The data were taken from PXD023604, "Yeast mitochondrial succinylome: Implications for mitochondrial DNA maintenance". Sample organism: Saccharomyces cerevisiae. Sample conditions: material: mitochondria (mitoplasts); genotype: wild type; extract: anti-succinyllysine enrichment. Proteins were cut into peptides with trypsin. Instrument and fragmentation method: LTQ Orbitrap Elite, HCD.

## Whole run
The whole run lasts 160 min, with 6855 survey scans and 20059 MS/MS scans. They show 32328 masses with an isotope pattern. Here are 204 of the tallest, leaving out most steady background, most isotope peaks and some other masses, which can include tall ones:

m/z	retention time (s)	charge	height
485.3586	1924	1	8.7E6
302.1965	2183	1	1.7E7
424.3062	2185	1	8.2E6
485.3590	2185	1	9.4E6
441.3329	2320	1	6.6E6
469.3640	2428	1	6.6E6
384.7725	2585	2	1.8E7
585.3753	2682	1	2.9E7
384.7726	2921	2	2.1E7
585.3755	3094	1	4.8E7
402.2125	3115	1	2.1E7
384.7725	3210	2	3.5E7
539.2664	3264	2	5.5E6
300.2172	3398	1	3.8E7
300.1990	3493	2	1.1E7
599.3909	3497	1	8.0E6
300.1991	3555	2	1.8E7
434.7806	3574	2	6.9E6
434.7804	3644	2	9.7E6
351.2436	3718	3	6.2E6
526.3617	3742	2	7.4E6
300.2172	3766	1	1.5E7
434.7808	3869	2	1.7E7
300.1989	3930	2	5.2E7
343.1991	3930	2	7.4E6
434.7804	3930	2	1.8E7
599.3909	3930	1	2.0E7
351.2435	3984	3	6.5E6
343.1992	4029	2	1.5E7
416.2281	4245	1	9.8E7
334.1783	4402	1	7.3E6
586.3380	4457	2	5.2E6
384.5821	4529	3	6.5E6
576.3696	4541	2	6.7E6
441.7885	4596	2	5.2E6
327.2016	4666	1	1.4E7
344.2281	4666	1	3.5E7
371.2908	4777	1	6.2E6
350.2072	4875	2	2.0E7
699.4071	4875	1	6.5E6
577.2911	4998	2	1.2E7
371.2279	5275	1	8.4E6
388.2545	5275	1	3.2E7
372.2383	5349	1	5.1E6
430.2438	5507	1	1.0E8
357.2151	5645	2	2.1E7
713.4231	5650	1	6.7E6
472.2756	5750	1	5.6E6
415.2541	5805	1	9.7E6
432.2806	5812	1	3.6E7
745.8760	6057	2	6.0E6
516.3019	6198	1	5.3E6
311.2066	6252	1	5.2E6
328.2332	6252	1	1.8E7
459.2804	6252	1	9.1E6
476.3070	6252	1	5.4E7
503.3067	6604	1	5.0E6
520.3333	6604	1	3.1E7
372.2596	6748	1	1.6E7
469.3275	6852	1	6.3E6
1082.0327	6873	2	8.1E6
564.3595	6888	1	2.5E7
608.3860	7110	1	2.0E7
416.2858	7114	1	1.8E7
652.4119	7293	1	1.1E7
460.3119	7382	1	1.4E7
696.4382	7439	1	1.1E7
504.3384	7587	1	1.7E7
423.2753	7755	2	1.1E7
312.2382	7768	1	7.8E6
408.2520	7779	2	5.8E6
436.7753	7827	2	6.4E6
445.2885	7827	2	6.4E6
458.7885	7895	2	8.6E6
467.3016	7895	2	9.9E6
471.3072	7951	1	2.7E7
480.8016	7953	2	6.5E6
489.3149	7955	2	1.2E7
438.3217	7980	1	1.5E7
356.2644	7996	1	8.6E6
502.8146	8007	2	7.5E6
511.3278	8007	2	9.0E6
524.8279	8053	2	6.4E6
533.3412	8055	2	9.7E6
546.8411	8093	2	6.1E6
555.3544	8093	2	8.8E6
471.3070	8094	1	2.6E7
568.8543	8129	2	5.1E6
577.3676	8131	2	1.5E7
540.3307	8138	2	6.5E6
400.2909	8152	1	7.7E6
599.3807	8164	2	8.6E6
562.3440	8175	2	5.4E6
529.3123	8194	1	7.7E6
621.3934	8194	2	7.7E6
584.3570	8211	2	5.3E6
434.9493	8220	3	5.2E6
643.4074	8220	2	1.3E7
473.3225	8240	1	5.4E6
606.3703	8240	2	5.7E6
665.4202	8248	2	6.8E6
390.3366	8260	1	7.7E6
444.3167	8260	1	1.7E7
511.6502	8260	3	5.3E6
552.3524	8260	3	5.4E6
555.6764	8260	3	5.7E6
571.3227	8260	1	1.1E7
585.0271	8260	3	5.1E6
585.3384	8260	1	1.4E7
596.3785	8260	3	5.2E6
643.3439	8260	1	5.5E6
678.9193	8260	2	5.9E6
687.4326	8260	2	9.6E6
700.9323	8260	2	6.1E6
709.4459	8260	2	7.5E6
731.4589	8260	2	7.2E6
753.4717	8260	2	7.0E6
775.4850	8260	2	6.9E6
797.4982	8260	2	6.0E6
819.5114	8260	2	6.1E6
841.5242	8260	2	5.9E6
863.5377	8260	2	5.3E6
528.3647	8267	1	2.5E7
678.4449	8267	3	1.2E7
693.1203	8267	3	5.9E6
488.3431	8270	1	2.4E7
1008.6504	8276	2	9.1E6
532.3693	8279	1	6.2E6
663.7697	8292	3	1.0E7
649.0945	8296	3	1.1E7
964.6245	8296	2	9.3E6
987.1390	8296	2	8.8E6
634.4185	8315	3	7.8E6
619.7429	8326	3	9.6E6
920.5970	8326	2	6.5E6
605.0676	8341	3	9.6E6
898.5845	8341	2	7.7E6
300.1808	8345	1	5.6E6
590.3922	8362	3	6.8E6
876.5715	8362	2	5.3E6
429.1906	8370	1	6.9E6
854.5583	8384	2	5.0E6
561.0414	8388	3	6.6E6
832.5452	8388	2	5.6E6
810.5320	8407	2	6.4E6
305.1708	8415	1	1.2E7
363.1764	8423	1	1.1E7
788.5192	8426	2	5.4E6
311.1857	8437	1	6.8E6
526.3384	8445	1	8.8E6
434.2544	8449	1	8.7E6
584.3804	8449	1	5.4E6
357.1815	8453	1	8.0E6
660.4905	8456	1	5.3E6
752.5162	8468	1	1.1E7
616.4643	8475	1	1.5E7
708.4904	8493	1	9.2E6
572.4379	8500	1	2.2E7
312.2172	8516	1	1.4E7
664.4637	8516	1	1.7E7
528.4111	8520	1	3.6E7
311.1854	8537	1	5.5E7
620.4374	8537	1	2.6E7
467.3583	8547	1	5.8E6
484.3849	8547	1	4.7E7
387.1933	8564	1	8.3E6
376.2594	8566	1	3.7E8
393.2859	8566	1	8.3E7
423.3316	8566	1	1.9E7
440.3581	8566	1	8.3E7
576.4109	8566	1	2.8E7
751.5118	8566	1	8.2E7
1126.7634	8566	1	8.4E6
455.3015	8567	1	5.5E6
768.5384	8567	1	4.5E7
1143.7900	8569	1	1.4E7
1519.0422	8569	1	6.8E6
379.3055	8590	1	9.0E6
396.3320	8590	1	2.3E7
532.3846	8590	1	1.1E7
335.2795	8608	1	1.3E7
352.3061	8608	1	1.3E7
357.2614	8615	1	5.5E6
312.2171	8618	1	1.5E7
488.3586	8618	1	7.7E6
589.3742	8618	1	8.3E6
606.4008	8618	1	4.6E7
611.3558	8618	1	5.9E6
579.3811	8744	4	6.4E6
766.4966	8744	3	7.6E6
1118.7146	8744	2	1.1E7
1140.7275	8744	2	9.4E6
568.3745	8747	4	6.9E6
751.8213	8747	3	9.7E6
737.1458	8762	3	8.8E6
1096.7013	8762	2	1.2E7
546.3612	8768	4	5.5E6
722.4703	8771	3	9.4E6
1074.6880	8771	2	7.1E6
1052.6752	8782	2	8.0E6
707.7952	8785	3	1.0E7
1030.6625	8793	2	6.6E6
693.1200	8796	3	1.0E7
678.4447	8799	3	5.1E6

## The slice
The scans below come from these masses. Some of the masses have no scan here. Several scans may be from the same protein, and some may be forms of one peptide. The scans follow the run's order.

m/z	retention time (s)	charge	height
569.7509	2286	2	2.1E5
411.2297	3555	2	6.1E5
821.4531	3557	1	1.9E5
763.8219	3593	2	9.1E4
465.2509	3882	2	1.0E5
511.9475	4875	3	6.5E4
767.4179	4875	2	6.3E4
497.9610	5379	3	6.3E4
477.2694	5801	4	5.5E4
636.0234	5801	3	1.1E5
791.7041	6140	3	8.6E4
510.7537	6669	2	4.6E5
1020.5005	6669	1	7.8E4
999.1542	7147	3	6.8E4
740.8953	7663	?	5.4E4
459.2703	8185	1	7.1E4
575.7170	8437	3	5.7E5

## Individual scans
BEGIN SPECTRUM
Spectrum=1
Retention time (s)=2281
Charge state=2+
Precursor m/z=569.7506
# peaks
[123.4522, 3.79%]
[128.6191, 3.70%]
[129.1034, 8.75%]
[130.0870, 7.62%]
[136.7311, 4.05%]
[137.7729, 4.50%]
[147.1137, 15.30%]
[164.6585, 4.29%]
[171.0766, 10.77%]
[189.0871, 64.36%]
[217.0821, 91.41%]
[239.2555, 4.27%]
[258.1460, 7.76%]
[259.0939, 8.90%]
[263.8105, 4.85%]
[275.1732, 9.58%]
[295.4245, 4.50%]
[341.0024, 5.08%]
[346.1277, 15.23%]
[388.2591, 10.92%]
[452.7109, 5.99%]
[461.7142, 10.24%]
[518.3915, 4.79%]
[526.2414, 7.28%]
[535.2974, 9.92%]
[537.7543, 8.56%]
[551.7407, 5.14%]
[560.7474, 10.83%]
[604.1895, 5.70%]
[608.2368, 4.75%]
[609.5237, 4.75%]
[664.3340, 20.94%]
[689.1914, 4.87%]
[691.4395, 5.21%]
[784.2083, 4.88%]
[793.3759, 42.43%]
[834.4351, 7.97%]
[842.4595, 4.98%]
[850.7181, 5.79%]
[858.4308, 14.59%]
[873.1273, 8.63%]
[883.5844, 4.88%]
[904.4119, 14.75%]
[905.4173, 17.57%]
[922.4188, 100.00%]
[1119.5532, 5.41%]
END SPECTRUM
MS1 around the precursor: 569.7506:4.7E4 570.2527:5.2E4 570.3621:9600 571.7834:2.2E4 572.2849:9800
Peak identities:
ion	m/z
y7	922.4188
b2	217.0821
a2	189.0871
y6	793.3759
y5	664.3340
y1	147.1137
b3	346.1277
y7-H2O	904.4119
y7-CH4SO	858.4308
y3	388.2591
prec-H2O 2+	560.7474
y7 2+	461.7142
y4	535.2974
y2	275.1732
int EE	259.0939
y1-H2O	129.1034
prec-CH4SO 2+	537.7543
y2-NH3	258.1460
y1-NH3	130.0870
y8 2+	526.2414
y7-H2O 2+	452.7109
Match: SEEEEM(+15.99)LQK
Conf.: 0.99
Source protein: Malate dehydrogenase, mitochondrial (MDH1, P17505)

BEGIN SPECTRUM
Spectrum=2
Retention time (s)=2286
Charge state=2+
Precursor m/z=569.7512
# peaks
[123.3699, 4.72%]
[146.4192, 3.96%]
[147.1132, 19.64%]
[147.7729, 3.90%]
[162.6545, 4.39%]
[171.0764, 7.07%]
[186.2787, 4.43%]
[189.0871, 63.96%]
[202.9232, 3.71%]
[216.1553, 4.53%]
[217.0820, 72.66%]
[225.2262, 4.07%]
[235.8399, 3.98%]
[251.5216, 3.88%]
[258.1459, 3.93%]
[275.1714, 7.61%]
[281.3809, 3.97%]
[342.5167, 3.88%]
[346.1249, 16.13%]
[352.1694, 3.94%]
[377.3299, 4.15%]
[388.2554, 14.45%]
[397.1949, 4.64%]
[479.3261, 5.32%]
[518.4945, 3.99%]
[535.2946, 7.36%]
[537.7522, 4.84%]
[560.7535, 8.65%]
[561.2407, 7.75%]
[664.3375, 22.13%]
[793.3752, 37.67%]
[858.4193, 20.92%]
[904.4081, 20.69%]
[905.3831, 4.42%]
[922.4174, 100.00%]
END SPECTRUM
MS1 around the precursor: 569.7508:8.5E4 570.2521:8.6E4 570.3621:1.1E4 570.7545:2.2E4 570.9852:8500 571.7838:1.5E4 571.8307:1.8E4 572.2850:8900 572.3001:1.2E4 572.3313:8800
The same precursor as scan 1 and at about the same time. The peaks in common include that scan's b3, y1, y2, y3, y4, y5, y6 and y7.
Peak identities:
ion	m/z
y7	922.4174
b2	217.0820
a2	189.0871
y6	793.3752
y5	664.3375
y7-CH4SO	858.4193
y7-H2O	904.4081
y1	147.1132
b3	346.1249
y3	388.2554
prec-NH3 2+	561.2407
y2	275.1714
y4	535.2946
prec-CH4SO 2+	537.7522
y6 2+	397.1949
y7-NH3	905.3831
y2-NH3	258.1459
Match: SEEEEM(+15.99)LQK
Conf.: 0.99
Source protein: Malate dehydrogenase, mitochondrial (MDH1, P17505)

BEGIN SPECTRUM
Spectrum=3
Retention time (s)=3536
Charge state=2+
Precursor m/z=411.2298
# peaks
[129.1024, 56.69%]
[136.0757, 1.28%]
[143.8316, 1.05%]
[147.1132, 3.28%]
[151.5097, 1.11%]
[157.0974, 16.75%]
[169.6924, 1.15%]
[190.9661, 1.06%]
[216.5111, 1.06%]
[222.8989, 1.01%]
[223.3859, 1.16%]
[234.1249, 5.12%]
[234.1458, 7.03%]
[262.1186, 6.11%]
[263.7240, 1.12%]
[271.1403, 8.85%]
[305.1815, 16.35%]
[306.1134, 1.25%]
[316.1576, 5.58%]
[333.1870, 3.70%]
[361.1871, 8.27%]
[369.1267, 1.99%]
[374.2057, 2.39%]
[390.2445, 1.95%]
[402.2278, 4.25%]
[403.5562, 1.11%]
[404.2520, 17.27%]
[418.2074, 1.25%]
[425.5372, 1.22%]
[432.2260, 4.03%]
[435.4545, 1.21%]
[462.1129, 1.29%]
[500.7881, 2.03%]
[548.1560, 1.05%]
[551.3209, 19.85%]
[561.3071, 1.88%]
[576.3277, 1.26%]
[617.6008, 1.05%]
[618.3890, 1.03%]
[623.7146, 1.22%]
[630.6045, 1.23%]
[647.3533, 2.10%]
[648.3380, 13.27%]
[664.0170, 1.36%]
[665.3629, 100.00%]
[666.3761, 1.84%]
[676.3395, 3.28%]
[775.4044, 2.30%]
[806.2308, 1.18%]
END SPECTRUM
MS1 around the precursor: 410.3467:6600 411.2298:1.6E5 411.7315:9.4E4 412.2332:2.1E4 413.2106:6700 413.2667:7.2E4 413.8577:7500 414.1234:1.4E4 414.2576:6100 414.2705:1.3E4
Peak identities:
ion	m/z
y6	665.3629
a2	129.1024
y5	551.3209
y4	404.2520
b2	157.0974
y3	305.1815
y6-NH3	648.3380
b3	271.1403
int VNF	361.1871
y2	234.1458
int NF	262.1186
int NF-CO	234.1249
prec-H2O 2+	402.2278
int NFVA	432.2260
y6 2+	333.1870
y1	147.1132
y7-NH3 2+	374.2057
y6-H2O	647.3533
b4	418.2074
Match: GVNFVASK
Conf.: 0.99
Source protein: Malate dehydrogenase, mitochondrial (MDH1, P17505)

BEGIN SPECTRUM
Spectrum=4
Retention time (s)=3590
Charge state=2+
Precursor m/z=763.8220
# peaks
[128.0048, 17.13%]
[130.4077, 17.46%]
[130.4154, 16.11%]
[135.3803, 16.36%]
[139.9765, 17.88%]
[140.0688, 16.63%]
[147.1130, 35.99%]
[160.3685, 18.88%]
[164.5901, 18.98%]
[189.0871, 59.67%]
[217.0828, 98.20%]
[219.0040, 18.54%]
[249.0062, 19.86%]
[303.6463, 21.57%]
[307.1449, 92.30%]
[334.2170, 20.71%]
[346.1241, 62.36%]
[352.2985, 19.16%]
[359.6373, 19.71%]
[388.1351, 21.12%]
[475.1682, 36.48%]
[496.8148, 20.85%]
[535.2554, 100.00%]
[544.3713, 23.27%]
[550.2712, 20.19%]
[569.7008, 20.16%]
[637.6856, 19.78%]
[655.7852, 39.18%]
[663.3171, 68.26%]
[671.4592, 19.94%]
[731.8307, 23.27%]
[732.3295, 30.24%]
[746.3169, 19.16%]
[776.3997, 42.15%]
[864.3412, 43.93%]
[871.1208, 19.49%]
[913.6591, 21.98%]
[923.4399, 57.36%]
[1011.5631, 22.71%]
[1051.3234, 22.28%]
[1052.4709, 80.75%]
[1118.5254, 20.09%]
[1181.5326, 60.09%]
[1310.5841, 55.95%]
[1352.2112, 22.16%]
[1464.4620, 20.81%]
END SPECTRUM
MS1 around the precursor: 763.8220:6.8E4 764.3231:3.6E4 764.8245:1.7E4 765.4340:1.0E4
Compared with scan 2, the neutral mass is about 388.14 Da heavier. The peaks in common include that scan's b2, b3 and y1. Moved by the same mass: that scan's y2 to 663.3171 (y4 here), y3 to 776.3997 (y5 here), y4 to 923.4399 (y6 here), y5 to 1052.4709 (y7 here), y6 to 1181.5326 (y8 here).
Peak identities:
ion	m/z
y3	535.2554
b2	217.0828
y2	307.1449
y7	1052.4709
y4	663.3171
b3	346.1241
y8	1181.5326
a2	189.0871
y6	923.4399
y9	1310.5841
b7	864.3412
y5	776.3997
y9 2+	655.7852
b4	475.1682
y1	147.1130
int EEE	388.1351
Match: SEEEEM(+15.99)LQK(+100.02)C(+57.02)K
Conf.: 0.90
Source protein: Malate dehydrogenase, mitochondrial (MDH1, P17505)

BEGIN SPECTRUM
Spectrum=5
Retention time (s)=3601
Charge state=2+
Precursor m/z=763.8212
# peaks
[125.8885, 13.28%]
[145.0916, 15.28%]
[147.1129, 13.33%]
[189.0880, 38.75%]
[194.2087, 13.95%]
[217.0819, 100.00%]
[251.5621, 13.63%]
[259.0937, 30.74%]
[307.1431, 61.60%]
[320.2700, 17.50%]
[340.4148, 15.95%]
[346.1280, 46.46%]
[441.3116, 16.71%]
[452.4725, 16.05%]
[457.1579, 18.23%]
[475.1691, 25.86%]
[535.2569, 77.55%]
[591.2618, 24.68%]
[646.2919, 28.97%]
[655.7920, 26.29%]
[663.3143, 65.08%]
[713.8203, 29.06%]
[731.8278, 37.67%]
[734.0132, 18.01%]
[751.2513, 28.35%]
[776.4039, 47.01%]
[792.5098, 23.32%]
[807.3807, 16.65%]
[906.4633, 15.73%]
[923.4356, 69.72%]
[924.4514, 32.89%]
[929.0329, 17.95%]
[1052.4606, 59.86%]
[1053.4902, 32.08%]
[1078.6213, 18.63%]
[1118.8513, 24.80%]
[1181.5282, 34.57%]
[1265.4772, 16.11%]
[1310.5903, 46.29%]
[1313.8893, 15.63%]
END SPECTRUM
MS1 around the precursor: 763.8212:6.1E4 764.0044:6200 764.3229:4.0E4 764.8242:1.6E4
Same precursor as scan 4 and at about the same time. Shared peaks include scan 4's y2, y3, y4, y5, y6, y7, y8 and y9 2+.
Peak identities:
ion	m/z
b2	217.0819
y3	535.2569
y6	923.4356
y4	663.3143
y2	307.1431
y7	1052.4606
y5	776.4039
b3	346.1280
a2	189.0880
prec-CH4SO 2+	731.8278
y8	1181.5282
int EE	259.0937
y4-NH3	646.2919
b6	751.2513
y9 2+	655.7920
b4	475.1691
y8 2+	591.2618
b4-H2O	457.1579
y1	147.1129
Match: SEEEEM(+15.99)LQK(+100.02)C(+57.02)K
Conf.: 0.90
Source protein: Malate dehydrogenase, mitochondrial (MDH1, P17505)

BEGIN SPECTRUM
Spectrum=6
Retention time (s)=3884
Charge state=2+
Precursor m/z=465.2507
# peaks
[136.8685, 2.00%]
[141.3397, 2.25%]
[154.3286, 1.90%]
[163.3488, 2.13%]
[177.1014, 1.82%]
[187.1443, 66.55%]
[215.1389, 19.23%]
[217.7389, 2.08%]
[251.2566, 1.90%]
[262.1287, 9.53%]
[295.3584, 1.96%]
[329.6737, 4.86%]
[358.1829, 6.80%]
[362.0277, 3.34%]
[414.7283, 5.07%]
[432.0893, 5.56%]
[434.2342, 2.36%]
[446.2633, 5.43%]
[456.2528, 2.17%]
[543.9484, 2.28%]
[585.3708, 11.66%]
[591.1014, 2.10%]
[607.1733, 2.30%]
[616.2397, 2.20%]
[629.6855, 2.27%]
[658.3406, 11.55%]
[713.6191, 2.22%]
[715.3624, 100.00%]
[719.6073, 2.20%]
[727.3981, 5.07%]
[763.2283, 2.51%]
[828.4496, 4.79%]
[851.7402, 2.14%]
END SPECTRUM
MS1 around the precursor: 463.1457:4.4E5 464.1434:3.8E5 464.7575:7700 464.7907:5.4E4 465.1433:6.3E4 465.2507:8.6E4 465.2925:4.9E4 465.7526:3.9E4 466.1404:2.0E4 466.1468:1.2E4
Peak identities:
ion	m/z
y7	715.3624
a2	187.1443
b2	215.1389
y6	658.3406
y7 2+	358.1829
y4	446.2633
y8 2+	414.7283
y6 2+	329.6737
y8	828.4496
prec-H2O 2+	456.2528
Match: TLGPDGIEK
Conf.: 0.95
Source protein: Malate dehydrogenase, mitochondrial (MDH1, P17505)

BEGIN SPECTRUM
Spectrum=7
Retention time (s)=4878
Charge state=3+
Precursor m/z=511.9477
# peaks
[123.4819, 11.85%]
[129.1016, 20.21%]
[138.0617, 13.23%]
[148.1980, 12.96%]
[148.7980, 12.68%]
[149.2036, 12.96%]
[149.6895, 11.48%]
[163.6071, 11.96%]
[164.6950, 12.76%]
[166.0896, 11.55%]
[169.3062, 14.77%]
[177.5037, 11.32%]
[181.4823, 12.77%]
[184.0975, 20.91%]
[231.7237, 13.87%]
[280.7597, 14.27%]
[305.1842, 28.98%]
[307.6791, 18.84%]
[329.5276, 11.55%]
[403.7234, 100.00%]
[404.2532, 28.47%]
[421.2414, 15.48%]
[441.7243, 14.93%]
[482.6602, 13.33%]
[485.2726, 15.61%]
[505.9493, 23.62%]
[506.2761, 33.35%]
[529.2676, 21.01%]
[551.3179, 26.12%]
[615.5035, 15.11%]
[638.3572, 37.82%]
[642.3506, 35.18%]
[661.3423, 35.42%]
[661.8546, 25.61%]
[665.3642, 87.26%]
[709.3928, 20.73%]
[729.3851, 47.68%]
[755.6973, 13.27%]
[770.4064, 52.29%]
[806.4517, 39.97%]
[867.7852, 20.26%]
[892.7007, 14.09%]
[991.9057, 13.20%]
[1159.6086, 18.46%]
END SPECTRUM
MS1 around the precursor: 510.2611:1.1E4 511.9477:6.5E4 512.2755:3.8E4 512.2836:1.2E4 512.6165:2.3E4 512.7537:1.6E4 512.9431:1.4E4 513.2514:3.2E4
Against scan 3, the neutral mass is about 712.38 Da heavier. Recurring here: scan 3's y3, y4, y5 and y6.
Peak identities:
ion	m/z
y6	665.3642
b6	770.4064
prec-NH3 3+	506.2761
y3	305.1842
y4	404.2532
y5	551.3179
prec-H2O 3+	505.9493
y1-H2O	129.1016
b4	485.2726
Match: KNIEK(+100.02)GVNFVASK
Conf.: 0.98
Source protein: Malate dehydrogenase, mitochondrial (MDH1, P17505)

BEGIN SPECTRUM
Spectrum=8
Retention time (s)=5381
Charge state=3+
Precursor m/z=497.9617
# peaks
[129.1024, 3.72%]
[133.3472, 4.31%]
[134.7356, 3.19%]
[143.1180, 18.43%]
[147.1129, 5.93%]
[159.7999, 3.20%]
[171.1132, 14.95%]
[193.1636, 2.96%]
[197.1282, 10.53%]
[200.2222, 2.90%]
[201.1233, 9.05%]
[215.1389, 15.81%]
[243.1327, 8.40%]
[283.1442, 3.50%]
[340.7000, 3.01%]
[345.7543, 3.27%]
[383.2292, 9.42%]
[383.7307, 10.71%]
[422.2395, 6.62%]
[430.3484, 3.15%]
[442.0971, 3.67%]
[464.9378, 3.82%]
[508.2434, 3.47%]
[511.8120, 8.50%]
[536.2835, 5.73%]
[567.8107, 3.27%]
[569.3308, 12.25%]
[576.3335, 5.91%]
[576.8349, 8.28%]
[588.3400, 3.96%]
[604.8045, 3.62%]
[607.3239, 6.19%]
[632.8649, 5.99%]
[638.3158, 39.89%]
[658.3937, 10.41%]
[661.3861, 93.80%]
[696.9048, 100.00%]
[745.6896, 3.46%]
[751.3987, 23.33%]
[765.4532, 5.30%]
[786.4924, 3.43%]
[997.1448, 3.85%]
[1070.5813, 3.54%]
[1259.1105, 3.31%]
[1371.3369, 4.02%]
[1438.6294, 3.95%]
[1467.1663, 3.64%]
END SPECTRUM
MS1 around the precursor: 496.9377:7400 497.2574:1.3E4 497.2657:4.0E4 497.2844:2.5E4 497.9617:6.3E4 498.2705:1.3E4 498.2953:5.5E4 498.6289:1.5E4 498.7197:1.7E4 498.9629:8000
Peak identities:
ion	m/z
y13 2+	696.9048
y12 2+	661.3861
a2	143.1180
int IE-CO	215.1389
b2	171.1132
y6	658.3937
y9 2+	511.8120
int IE	243.1327
y10 2+ isotope	576.8349
b6	607.3239
y1	147.1129
y10 2+	576.3335
y13 3+	464.9378
y1-H2O	129.1024
y7	786.4924
Match: VAGIEHVKPPGFIK
Conf.: 0.99
Source protein: Succinate/fumarate mitochondrial transporter (SFC1, P33303)

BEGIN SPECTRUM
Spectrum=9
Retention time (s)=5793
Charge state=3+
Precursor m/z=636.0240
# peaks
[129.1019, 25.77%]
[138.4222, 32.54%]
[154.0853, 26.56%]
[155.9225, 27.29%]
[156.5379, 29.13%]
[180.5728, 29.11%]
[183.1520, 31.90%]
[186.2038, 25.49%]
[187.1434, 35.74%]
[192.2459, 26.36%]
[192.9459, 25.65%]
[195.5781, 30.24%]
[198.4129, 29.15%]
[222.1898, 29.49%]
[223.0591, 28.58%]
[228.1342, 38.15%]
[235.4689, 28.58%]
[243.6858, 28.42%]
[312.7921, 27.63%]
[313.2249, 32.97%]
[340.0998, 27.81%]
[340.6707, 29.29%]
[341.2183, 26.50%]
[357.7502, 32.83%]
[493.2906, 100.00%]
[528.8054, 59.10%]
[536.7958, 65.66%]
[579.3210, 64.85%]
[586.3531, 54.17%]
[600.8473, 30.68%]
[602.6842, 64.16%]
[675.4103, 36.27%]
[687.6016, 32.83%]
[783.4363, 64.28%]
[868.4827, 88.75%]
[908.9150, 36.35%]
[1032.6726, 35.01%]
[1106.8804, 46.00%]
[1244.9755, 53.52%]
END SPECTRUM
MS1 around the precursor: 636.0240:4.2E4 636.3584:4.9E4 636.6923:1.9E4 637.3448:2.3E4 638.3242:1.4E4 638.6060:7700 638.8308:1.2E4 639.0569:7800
Peak identities:
ion	m/z
y15 2+	868.4827
y9 2+	536.7958
y15 3+	579.3210
y13 2+	783.4363
b3	228.1342
a4	313.2249
y10 2+	600.8473
b4	341.2183
Match: VAGIEHVKPPGFIK(+100.02)TGR
Conf.: 0.90
Source protein: Succinate/fumarate mitochondrial transporter (SFC1, P33303)

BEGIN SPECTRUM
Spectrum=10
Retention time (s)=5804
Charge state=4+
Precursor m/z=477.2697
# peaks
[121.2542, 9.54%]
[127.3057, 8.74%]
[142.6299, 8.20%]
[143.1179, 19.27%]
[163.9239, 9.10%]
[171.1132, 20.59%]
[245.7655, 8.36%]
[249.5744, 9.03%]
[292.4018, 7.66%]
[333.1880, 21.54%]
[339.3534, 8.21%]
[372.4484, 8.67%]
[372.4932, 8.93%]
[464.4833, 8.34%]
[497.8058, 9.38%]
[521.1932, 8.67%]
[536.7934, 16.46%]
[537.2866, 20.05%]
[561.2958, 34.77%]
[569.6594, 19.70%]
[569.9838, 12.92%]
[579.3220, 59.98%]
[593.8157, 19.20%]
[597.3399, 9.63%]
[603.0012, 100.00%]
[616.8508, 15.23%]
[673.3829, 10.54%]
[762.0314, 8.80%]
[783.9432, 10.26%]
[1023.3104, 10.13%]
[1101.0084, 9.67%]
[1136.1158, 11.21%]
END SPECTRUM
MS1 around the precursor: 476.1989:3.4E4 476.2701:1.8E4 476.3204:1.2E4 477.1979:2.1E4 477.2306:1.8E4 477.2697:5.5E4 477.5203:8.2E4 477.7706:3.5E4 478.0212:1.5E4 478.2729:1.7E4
Relative to scan 8, this peptide measures about 414.19 Da heavier. Recurring here: scan 8's b2. Shifted by that mass, divided by the ion's charge: that scan's y1 to 561.2958 (y4 here), y13 3+ to 603.0012 (y16 3+ here).
Peak identities:
ion	m/z
y16 3+	603.0012
y15 3+	579.3220
y4	561.2958
y3	333.1880
b2	171.1132
a2	143.1179
y9 2+	536.7934
b13 2+	673.3829
Match: VAGIEHVKPPGFIK(+100.02)TGR
Conf.: 0.90
Source protein: Succinate/fumarate mitochondrial transporter (SFC1, P33303)

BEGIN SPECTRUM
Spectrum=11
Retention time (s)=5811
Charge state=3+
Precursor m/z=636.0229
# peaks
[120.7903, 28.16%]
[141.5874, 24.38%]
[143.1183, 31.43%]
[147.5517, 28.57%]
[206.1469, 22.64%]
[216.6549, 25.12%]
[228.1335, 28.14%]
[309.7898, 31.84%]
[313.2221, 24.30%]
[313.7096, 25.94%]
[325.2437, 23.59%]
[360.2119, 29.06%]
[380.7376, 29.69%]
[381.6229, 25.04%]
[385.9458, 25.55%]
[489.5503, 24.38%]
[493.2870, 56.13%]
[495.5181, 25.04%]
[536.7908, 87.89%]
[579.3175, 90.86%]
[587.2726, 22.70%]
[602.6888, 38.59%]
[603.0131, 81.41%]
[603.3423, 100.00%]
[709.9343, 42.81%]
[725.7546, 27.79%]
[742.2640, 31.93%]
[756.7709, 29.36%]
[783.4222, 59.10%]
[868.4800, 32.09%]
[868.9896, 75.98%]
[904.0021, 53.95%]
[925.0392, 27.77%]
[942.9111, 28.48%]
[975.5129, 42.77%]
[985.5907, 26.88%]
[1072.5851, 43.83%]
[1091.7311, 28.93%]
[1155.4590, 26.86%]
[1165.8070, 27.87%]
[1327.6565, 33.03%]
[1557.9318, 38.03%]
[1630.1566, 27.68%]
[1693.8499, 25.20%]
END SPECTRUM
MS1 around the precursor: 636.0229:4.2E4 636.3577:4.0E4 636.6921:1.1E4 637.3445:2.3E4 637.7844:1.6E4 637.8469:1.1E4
The same precursor as scan 9 and at about the same time. Recurring here: that scan's b3, y9 2+, y13 2+, y15 2+ and y15 3+.
Peak identities:
ion	m/z
y15 3+	579.3175
y9 2+	536.7908
y13 2+	783.4222
y16 2+	904.0021
y9	1072.5851
y8	975.5129
y15 2+	868.4800
a2	143.1183
b3	228.1335
Match: VAGIEHVKPPGFIK(+100.02)TGR
Conf.: 0.90
Source protein: Succinate/fumarate mitochondrial transporter (SFC1, P33303)

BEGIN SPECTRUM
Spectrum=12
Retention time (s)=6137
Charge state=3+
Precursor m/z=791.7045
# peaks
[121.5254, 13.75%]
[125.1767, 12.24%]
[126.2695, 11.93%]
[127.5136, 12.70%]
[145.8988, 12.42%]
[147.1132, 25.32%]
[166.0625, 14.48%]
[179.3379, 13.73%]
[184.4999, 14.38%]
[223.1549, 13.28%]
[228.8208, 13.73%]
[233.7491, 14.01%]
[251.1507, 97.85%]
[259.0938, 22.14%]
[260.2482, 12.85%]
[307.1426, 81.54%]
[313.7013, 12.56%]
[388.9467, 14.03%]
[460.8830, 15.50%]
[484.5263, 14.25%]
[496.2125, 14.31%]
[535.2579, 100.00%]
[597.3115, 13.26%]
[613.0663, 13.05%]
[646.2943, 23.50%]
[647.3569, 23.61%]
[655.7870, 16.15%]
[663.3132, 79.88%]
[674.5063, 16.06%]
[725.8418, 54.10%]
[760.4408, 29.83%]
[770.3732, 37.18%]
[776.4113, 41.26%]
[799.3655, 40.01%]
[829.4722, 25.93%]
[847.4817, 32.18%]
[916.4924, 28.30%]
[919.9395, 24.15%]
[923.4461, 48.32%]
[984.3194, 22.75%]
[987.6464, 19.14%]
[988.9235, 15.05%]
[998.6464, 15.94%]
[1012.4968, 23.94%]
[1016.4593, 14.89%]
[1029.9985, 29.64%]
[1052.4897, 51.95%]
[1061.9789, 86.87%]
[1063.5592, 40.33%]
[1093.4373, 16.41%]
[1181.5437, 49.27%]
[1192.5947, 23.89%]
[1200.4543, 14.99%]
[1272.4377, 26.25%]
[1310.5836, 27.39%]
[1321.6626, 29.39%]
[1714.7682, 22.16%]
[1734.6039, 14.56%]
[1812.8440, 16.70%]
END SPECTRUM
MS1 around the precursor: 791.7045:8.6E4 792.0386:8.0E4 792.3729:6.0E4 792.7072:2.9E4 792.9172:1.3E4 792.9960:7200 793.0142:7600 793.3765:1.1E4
Against scan 4, the neutral mass is about 846.46 Da heavier. Shared peaks include that scan's y3, y4, y5, y6, y7, y8, y9 and y9 2+. Moved by the same mass: scan 4's b2 to 1063.5592 (b10 here), b3 to 1192.5947 (b11 here).
Peak identities:
ion	m/z
y3	535.2579
b2	251.1507
y17 2+	1061.9789
y2	307.1426
y4	663.3132
b13 2+	725.8418
y7	1052.4897
y8	1181.5437
y6	923.4461
y5	776.4113
b10	1063.5592
b14 2+	799.3655
prec-CH4SO 3+	770.3732
b8	847.4817
b7	760.4408
b12	1321.6626
b9-H2O	916.4924
y9	1310.5836
b8-H2O	829.4722
y1	147.1132
b16 2+	919.9395
b11	1192.5947
b6	647.3569
y4-NH3	646.2943
int EE	259.0938
y9 2+	655.7870
a2	223.1549
Match: IHPIGELSSEEEEM(+15.99)LQK(+100.02)C(+57.02)K
Conf.: 0.99
Source protein: Malate dehydrogenase, mitochondrial (MDH1, P17505)

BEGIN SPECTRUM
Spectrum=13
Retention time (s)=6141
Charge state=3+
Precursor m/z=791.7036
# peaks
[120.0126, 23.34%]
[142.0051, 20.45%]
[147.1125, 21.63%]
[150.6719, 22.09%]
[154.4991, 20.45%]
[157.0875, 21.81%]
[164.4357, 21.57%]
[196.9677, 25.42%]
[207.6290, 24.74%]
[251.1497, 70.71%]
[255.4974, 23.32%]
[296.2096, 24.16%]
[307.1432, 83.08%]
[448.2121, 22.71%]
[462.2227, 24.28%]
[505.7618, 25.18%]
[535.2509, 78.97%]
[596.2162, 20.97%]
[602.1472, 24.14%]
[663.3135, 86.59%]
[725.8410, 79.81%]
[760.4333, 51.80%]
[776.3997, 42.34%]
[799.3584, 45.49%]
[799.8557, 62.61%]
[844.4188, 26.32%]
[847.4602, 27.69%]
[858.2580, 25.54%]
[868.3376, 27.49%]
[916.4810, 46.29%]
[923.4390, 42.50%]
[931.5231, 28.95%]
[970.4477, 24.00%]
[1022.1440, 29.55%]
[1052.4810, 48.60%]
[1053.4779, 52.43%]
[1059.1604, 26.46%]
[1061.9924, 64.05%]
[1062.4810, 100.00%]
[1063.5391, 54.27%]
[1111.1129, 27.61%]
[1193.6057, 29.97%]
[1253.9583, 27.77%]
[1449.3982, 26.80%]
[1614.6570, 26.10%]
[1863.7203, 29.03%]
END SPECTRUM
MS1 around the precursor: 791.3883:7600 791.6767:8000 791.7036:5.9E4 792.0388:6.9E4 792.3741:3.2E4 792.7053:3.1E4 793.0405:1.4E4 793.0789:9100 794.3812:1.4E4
The same precursor as scan 12 and at about the same time. Shared peaks include scan 12's y1, y2, y3, y4, y5, y6, y7 and y17 2+.
Peak identities:
ion	m/z
y4	663.3135
y2	307.1432
b13 2+	725.8410
y3	535.2509
b2	251.1497
y17 2+	1061.9924
b14 2+ isotope	799.8557
b10	1063.5391
y17-NH3 2+	1053.4779
b7	760.4333
y7	1052.4810
b9-H2O	916.4810
b14 2+	799.3584
y6	923.4390
y5	776.3997
b8	847.4602
y6 2+	462.2227
y1	147.1125
Match: IHPIGELSSEEEEM(+15.99)LQK(+100.02)C(+57.02)K
Conf.: 0.99
Source protein: Malate dehydrogenase, mitochondrial (MDH1, P17505)

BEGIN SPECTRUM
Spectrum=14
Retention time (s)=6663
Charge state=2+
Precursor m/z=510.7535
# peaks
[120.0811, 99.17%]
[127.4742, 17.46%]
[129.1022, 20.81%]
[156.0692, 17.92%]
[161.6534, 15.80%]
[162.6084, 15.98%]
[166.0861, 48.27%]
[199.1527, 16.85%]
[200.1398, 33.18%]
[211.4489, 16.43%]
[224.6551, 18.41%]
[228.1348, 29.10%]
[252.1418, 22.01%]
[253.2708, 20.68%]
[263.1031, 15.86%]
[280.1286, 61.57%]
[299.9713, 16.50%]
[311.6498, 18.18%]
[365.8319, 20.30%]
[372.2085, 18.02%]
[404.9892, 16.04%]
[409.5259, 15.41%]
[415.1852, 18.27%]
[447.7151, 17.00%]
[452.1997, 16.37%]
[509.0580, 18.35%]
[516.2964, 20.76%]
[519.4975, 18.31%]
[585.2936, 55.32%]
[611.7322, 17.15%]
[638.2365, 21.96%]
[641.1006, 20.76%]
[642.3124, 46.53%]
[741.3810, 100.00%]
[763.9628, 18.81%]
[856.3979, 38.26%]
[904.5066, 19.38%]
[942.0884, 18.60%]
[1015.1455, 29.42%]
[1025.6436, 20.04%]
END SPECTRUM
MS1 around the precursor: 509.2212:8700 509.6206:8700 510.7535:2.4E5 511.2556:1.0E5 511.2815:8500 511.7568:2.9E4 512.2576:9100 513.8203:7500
Peak identities:
ion	m/z
b6	741.3810
imm. F	120.0811
y2	280.1286
b4	585.2936
y1	166.0861
b5	642.3124
a2	200.1398
b2	228.1348
int EK(+100.02)G	415.1852
y2-NH3	263.1031
Match: NIEK(+100.02)GVNF
Conf.: 0.90
Source protein: Malate dehydrogenase, mitochondrial (MDH1, P17505)

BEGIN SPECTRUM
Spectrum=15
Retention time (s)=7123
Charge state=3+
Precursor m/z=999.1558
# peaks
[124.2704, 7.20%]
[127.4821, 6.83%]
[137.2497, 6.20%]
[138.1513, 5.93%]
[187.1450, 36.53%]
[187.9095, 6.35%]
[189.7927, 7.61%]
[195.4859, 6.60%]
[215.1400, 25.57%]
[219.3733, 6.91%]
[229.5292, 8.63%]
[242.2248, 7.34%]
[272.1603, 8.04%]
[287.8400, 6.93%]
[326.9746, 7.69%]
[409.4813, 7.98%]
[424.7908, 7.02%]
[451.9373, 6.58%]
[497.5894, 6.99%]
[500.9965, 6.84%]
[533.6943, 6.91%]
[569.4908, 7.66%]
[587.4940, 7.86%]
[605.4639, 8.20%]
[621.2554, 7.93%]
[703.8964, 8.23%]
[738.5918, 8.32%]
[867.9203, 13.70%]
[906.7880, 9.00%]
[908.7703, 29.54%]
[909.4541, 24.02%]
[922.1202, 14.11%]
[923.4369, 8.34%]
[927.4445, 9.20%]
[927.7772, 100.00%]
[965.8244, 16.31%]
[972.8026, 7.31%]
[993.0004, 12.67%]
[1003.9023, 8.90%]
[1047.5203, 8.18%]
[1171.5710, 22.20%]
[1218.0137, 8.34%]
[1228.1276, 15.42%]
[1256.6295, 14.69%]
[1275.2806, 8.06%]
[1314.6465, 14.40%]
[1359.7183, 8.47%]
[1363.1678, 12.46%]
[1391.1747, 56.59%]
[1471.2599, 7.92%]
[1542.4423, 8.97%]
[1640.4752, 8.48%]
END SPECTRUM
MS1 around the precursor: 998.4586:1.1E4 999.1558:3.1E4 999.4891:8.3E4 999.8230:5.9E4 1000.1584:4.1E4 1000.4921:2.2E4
Peak identities:
ion	m/z
y24 2+	1391.1747
a2	187.1450
b2	215.1400
y19 2+	1171.5710
y20 2+	1228.1276
y21 2+	1256.6295
y15 2+	867.9203
y17 2+	993.0004
y16-H2O 2+	927.4445
b3	272.1603
Match: TLGPDGIEK(+100.02)IHPIGELSSEEEEM(+15.99)LQK
Conf.: 0.35
Source protein: Malate dehydrogenase, mitochondrial (MDH1, P17505), if the peptide is right

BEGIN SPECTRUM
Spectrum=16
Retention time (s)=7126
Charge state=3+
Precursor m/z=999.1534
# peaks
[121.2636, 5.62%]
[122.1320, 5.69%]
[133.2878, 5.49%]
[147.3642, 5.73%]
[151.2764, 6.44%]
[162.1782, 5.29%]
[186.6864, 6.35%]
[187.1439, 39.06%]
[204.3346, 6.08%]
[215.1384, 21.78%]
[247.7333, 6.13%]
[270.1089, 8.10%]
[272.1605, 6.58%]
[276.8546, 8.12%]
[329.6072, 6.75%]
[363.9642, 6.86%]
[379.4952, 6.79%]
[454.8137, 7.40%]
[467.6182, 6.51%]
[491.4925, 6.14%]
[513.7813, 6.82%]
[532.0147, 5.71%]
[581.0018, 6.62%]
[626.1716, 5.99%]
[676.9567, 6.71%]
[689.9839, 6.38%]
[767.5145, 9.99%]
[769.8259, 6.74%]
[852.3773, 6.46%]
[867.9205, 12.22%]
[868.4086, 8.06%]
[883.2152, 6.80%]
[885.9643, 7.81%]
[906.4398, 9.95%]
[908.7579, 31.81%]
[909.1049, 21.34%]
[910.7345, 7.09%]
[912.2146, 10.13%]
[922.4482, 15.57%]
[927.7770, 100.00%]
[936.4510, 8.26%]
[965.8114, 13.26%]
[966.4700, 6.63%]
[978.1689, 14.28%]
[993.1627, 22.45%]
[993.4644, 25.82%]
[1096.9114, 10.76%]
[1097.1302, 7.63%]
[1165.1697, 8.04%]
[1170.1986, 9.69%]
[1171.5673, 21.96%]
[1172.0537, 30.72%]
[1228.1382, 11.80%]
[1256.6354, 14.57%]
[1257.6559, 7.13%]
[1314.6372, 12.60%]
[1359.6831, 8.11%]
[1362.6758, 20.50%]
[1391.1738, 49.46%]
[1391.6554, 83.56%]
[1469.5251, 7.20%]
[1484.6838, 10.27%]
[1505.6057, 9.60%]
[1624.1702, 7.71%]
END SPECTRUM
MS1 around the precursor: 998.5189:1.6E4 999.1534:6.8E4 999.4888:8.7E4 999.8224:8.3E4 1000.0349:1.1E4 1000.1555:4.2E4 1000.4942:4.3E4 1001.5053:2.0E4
Peak identities:
ion	m/z
y24 2+	1391.1738
a2	187.1439
prec-NH3 3+	993.4644
prec-H2O 3+	993.1627
y19 2+	1171.5673
b2	215.1384
y23 2+	1362.6758
y21 2+	1256.6354
y15 2+	867.9205
y16 2+	936.4510
int GPD	270.1089
b16 2+	885.9643
b3	272.1605
Match: TLGPDGIEK(+100.02)IHPIGELSSEEEEM(+15.99)LQK
Conf.: 0.35
Source protein: Malate dehydrogenase, mitochondrial (MDH1, P17505), if the peptide is right

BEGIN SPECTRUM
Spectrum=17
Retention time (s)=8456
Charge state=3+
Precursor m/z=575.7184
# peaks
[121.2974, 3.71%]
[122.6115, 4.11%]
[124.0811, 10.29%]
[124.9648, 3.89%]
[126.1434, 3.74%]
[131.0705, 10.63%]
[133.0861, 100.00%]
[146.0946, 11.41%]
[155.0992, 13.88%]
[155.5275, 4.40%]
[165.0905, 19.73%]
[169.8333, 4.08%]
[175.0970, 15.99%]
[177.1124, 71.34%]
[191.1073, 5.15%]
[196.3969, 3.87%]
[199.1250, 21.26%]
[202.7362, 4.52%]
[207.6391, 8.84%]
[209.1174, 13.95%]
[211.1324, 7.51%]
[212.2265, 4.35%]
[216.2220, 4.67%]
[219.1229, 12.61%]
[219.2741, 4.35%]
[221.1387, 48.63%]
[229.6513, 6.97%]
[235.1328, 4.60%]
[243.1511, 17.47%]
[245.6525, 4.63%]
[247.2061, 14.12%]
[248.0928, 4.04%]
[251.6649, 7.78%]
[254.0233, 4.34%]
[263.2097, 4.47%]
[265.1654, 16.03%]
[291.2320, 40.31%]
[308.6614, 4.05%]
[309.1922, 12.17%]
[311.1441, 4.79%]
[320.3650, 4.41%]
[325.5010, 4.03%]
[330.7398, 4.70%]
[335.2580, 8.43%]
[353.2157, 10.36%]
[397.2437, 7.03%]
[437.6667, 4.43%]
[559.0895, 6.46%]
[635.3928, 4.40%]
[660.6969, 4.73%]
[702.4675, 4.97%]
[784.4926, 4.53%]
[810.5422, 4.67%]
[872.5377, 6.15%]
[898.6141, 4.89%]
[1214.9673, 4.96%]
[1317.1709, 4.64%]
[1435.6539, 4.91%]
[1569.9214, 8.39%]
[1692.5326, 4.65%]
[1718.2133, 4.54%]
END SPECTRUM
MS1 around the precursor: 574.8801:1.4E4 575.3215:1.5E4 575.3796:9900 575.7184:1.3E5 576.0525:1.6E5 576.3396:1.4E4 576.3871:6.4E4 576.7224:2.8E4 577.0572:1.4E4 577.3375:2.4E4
Peak identities: none made
Match: unidentified

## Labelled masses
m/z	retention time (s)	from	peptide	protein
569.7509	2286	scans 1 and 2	SEEEEM(+15.99)LQK	MDH1
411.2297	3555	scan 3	GVNFVASK	MDH1
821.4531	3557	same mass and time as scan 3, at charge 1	GVNFVASK	MDH1
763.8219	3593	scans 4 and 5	SEEEEM(+15.99)LQK(+100.02)C(+57.02)K	MDH1
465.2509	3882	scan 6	TLGPDGIEK	MDH1
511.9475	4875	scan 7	KNIEK(+100.02)GVNFVASK	MDH1
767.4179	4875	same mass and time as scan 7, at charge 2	KNIEK(+100.02)GVNFVASK	MDH1
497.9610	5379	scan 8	VAGIEHVKPPGFIK	SFC1
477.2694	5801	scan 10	VAGIEHVKPPGFIK(+100.02)TGR	SFC1
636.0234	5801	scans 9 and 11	VAGIEHVKPPGFIK(+100.02)TGR	SFC1
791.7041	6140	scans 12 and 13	IHPIGELSSEEEEM(+15.99)LQK(+100.02)C(+57.02)K	MDH1
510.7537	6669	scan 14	NIEK(+100.02)GVNF	MDH1
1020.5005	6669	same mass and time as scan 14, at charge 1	NIEK(+100.02)GVNF	MDH1
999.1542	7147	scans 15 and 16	TLGPDGIEK(+100.02)IHPIGELSSEEEEM(+15.99)LQK (only a guess)	MDH1, if the peptide is right
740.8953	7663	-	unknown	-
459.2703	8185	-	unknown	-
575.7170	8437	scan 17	unknown	-

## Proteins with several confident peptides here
- Scans 1, 2, 3, 4, 5, 6, 7, 12, 13 and 14: 7 peptides of Malate dehydrogenase, mitochondrial (MDH1, P17505). These scans cover residues 290-317 and 322-334 of its 334 residues. Scans 15 and 16 may belong here too.
- Scans 8, 9, 10 and 11: 2 peptides of Succinate/fumarate mitochondrial transporter (SFC1, P33303). These scans cover residues 44-60 of its 322 residues.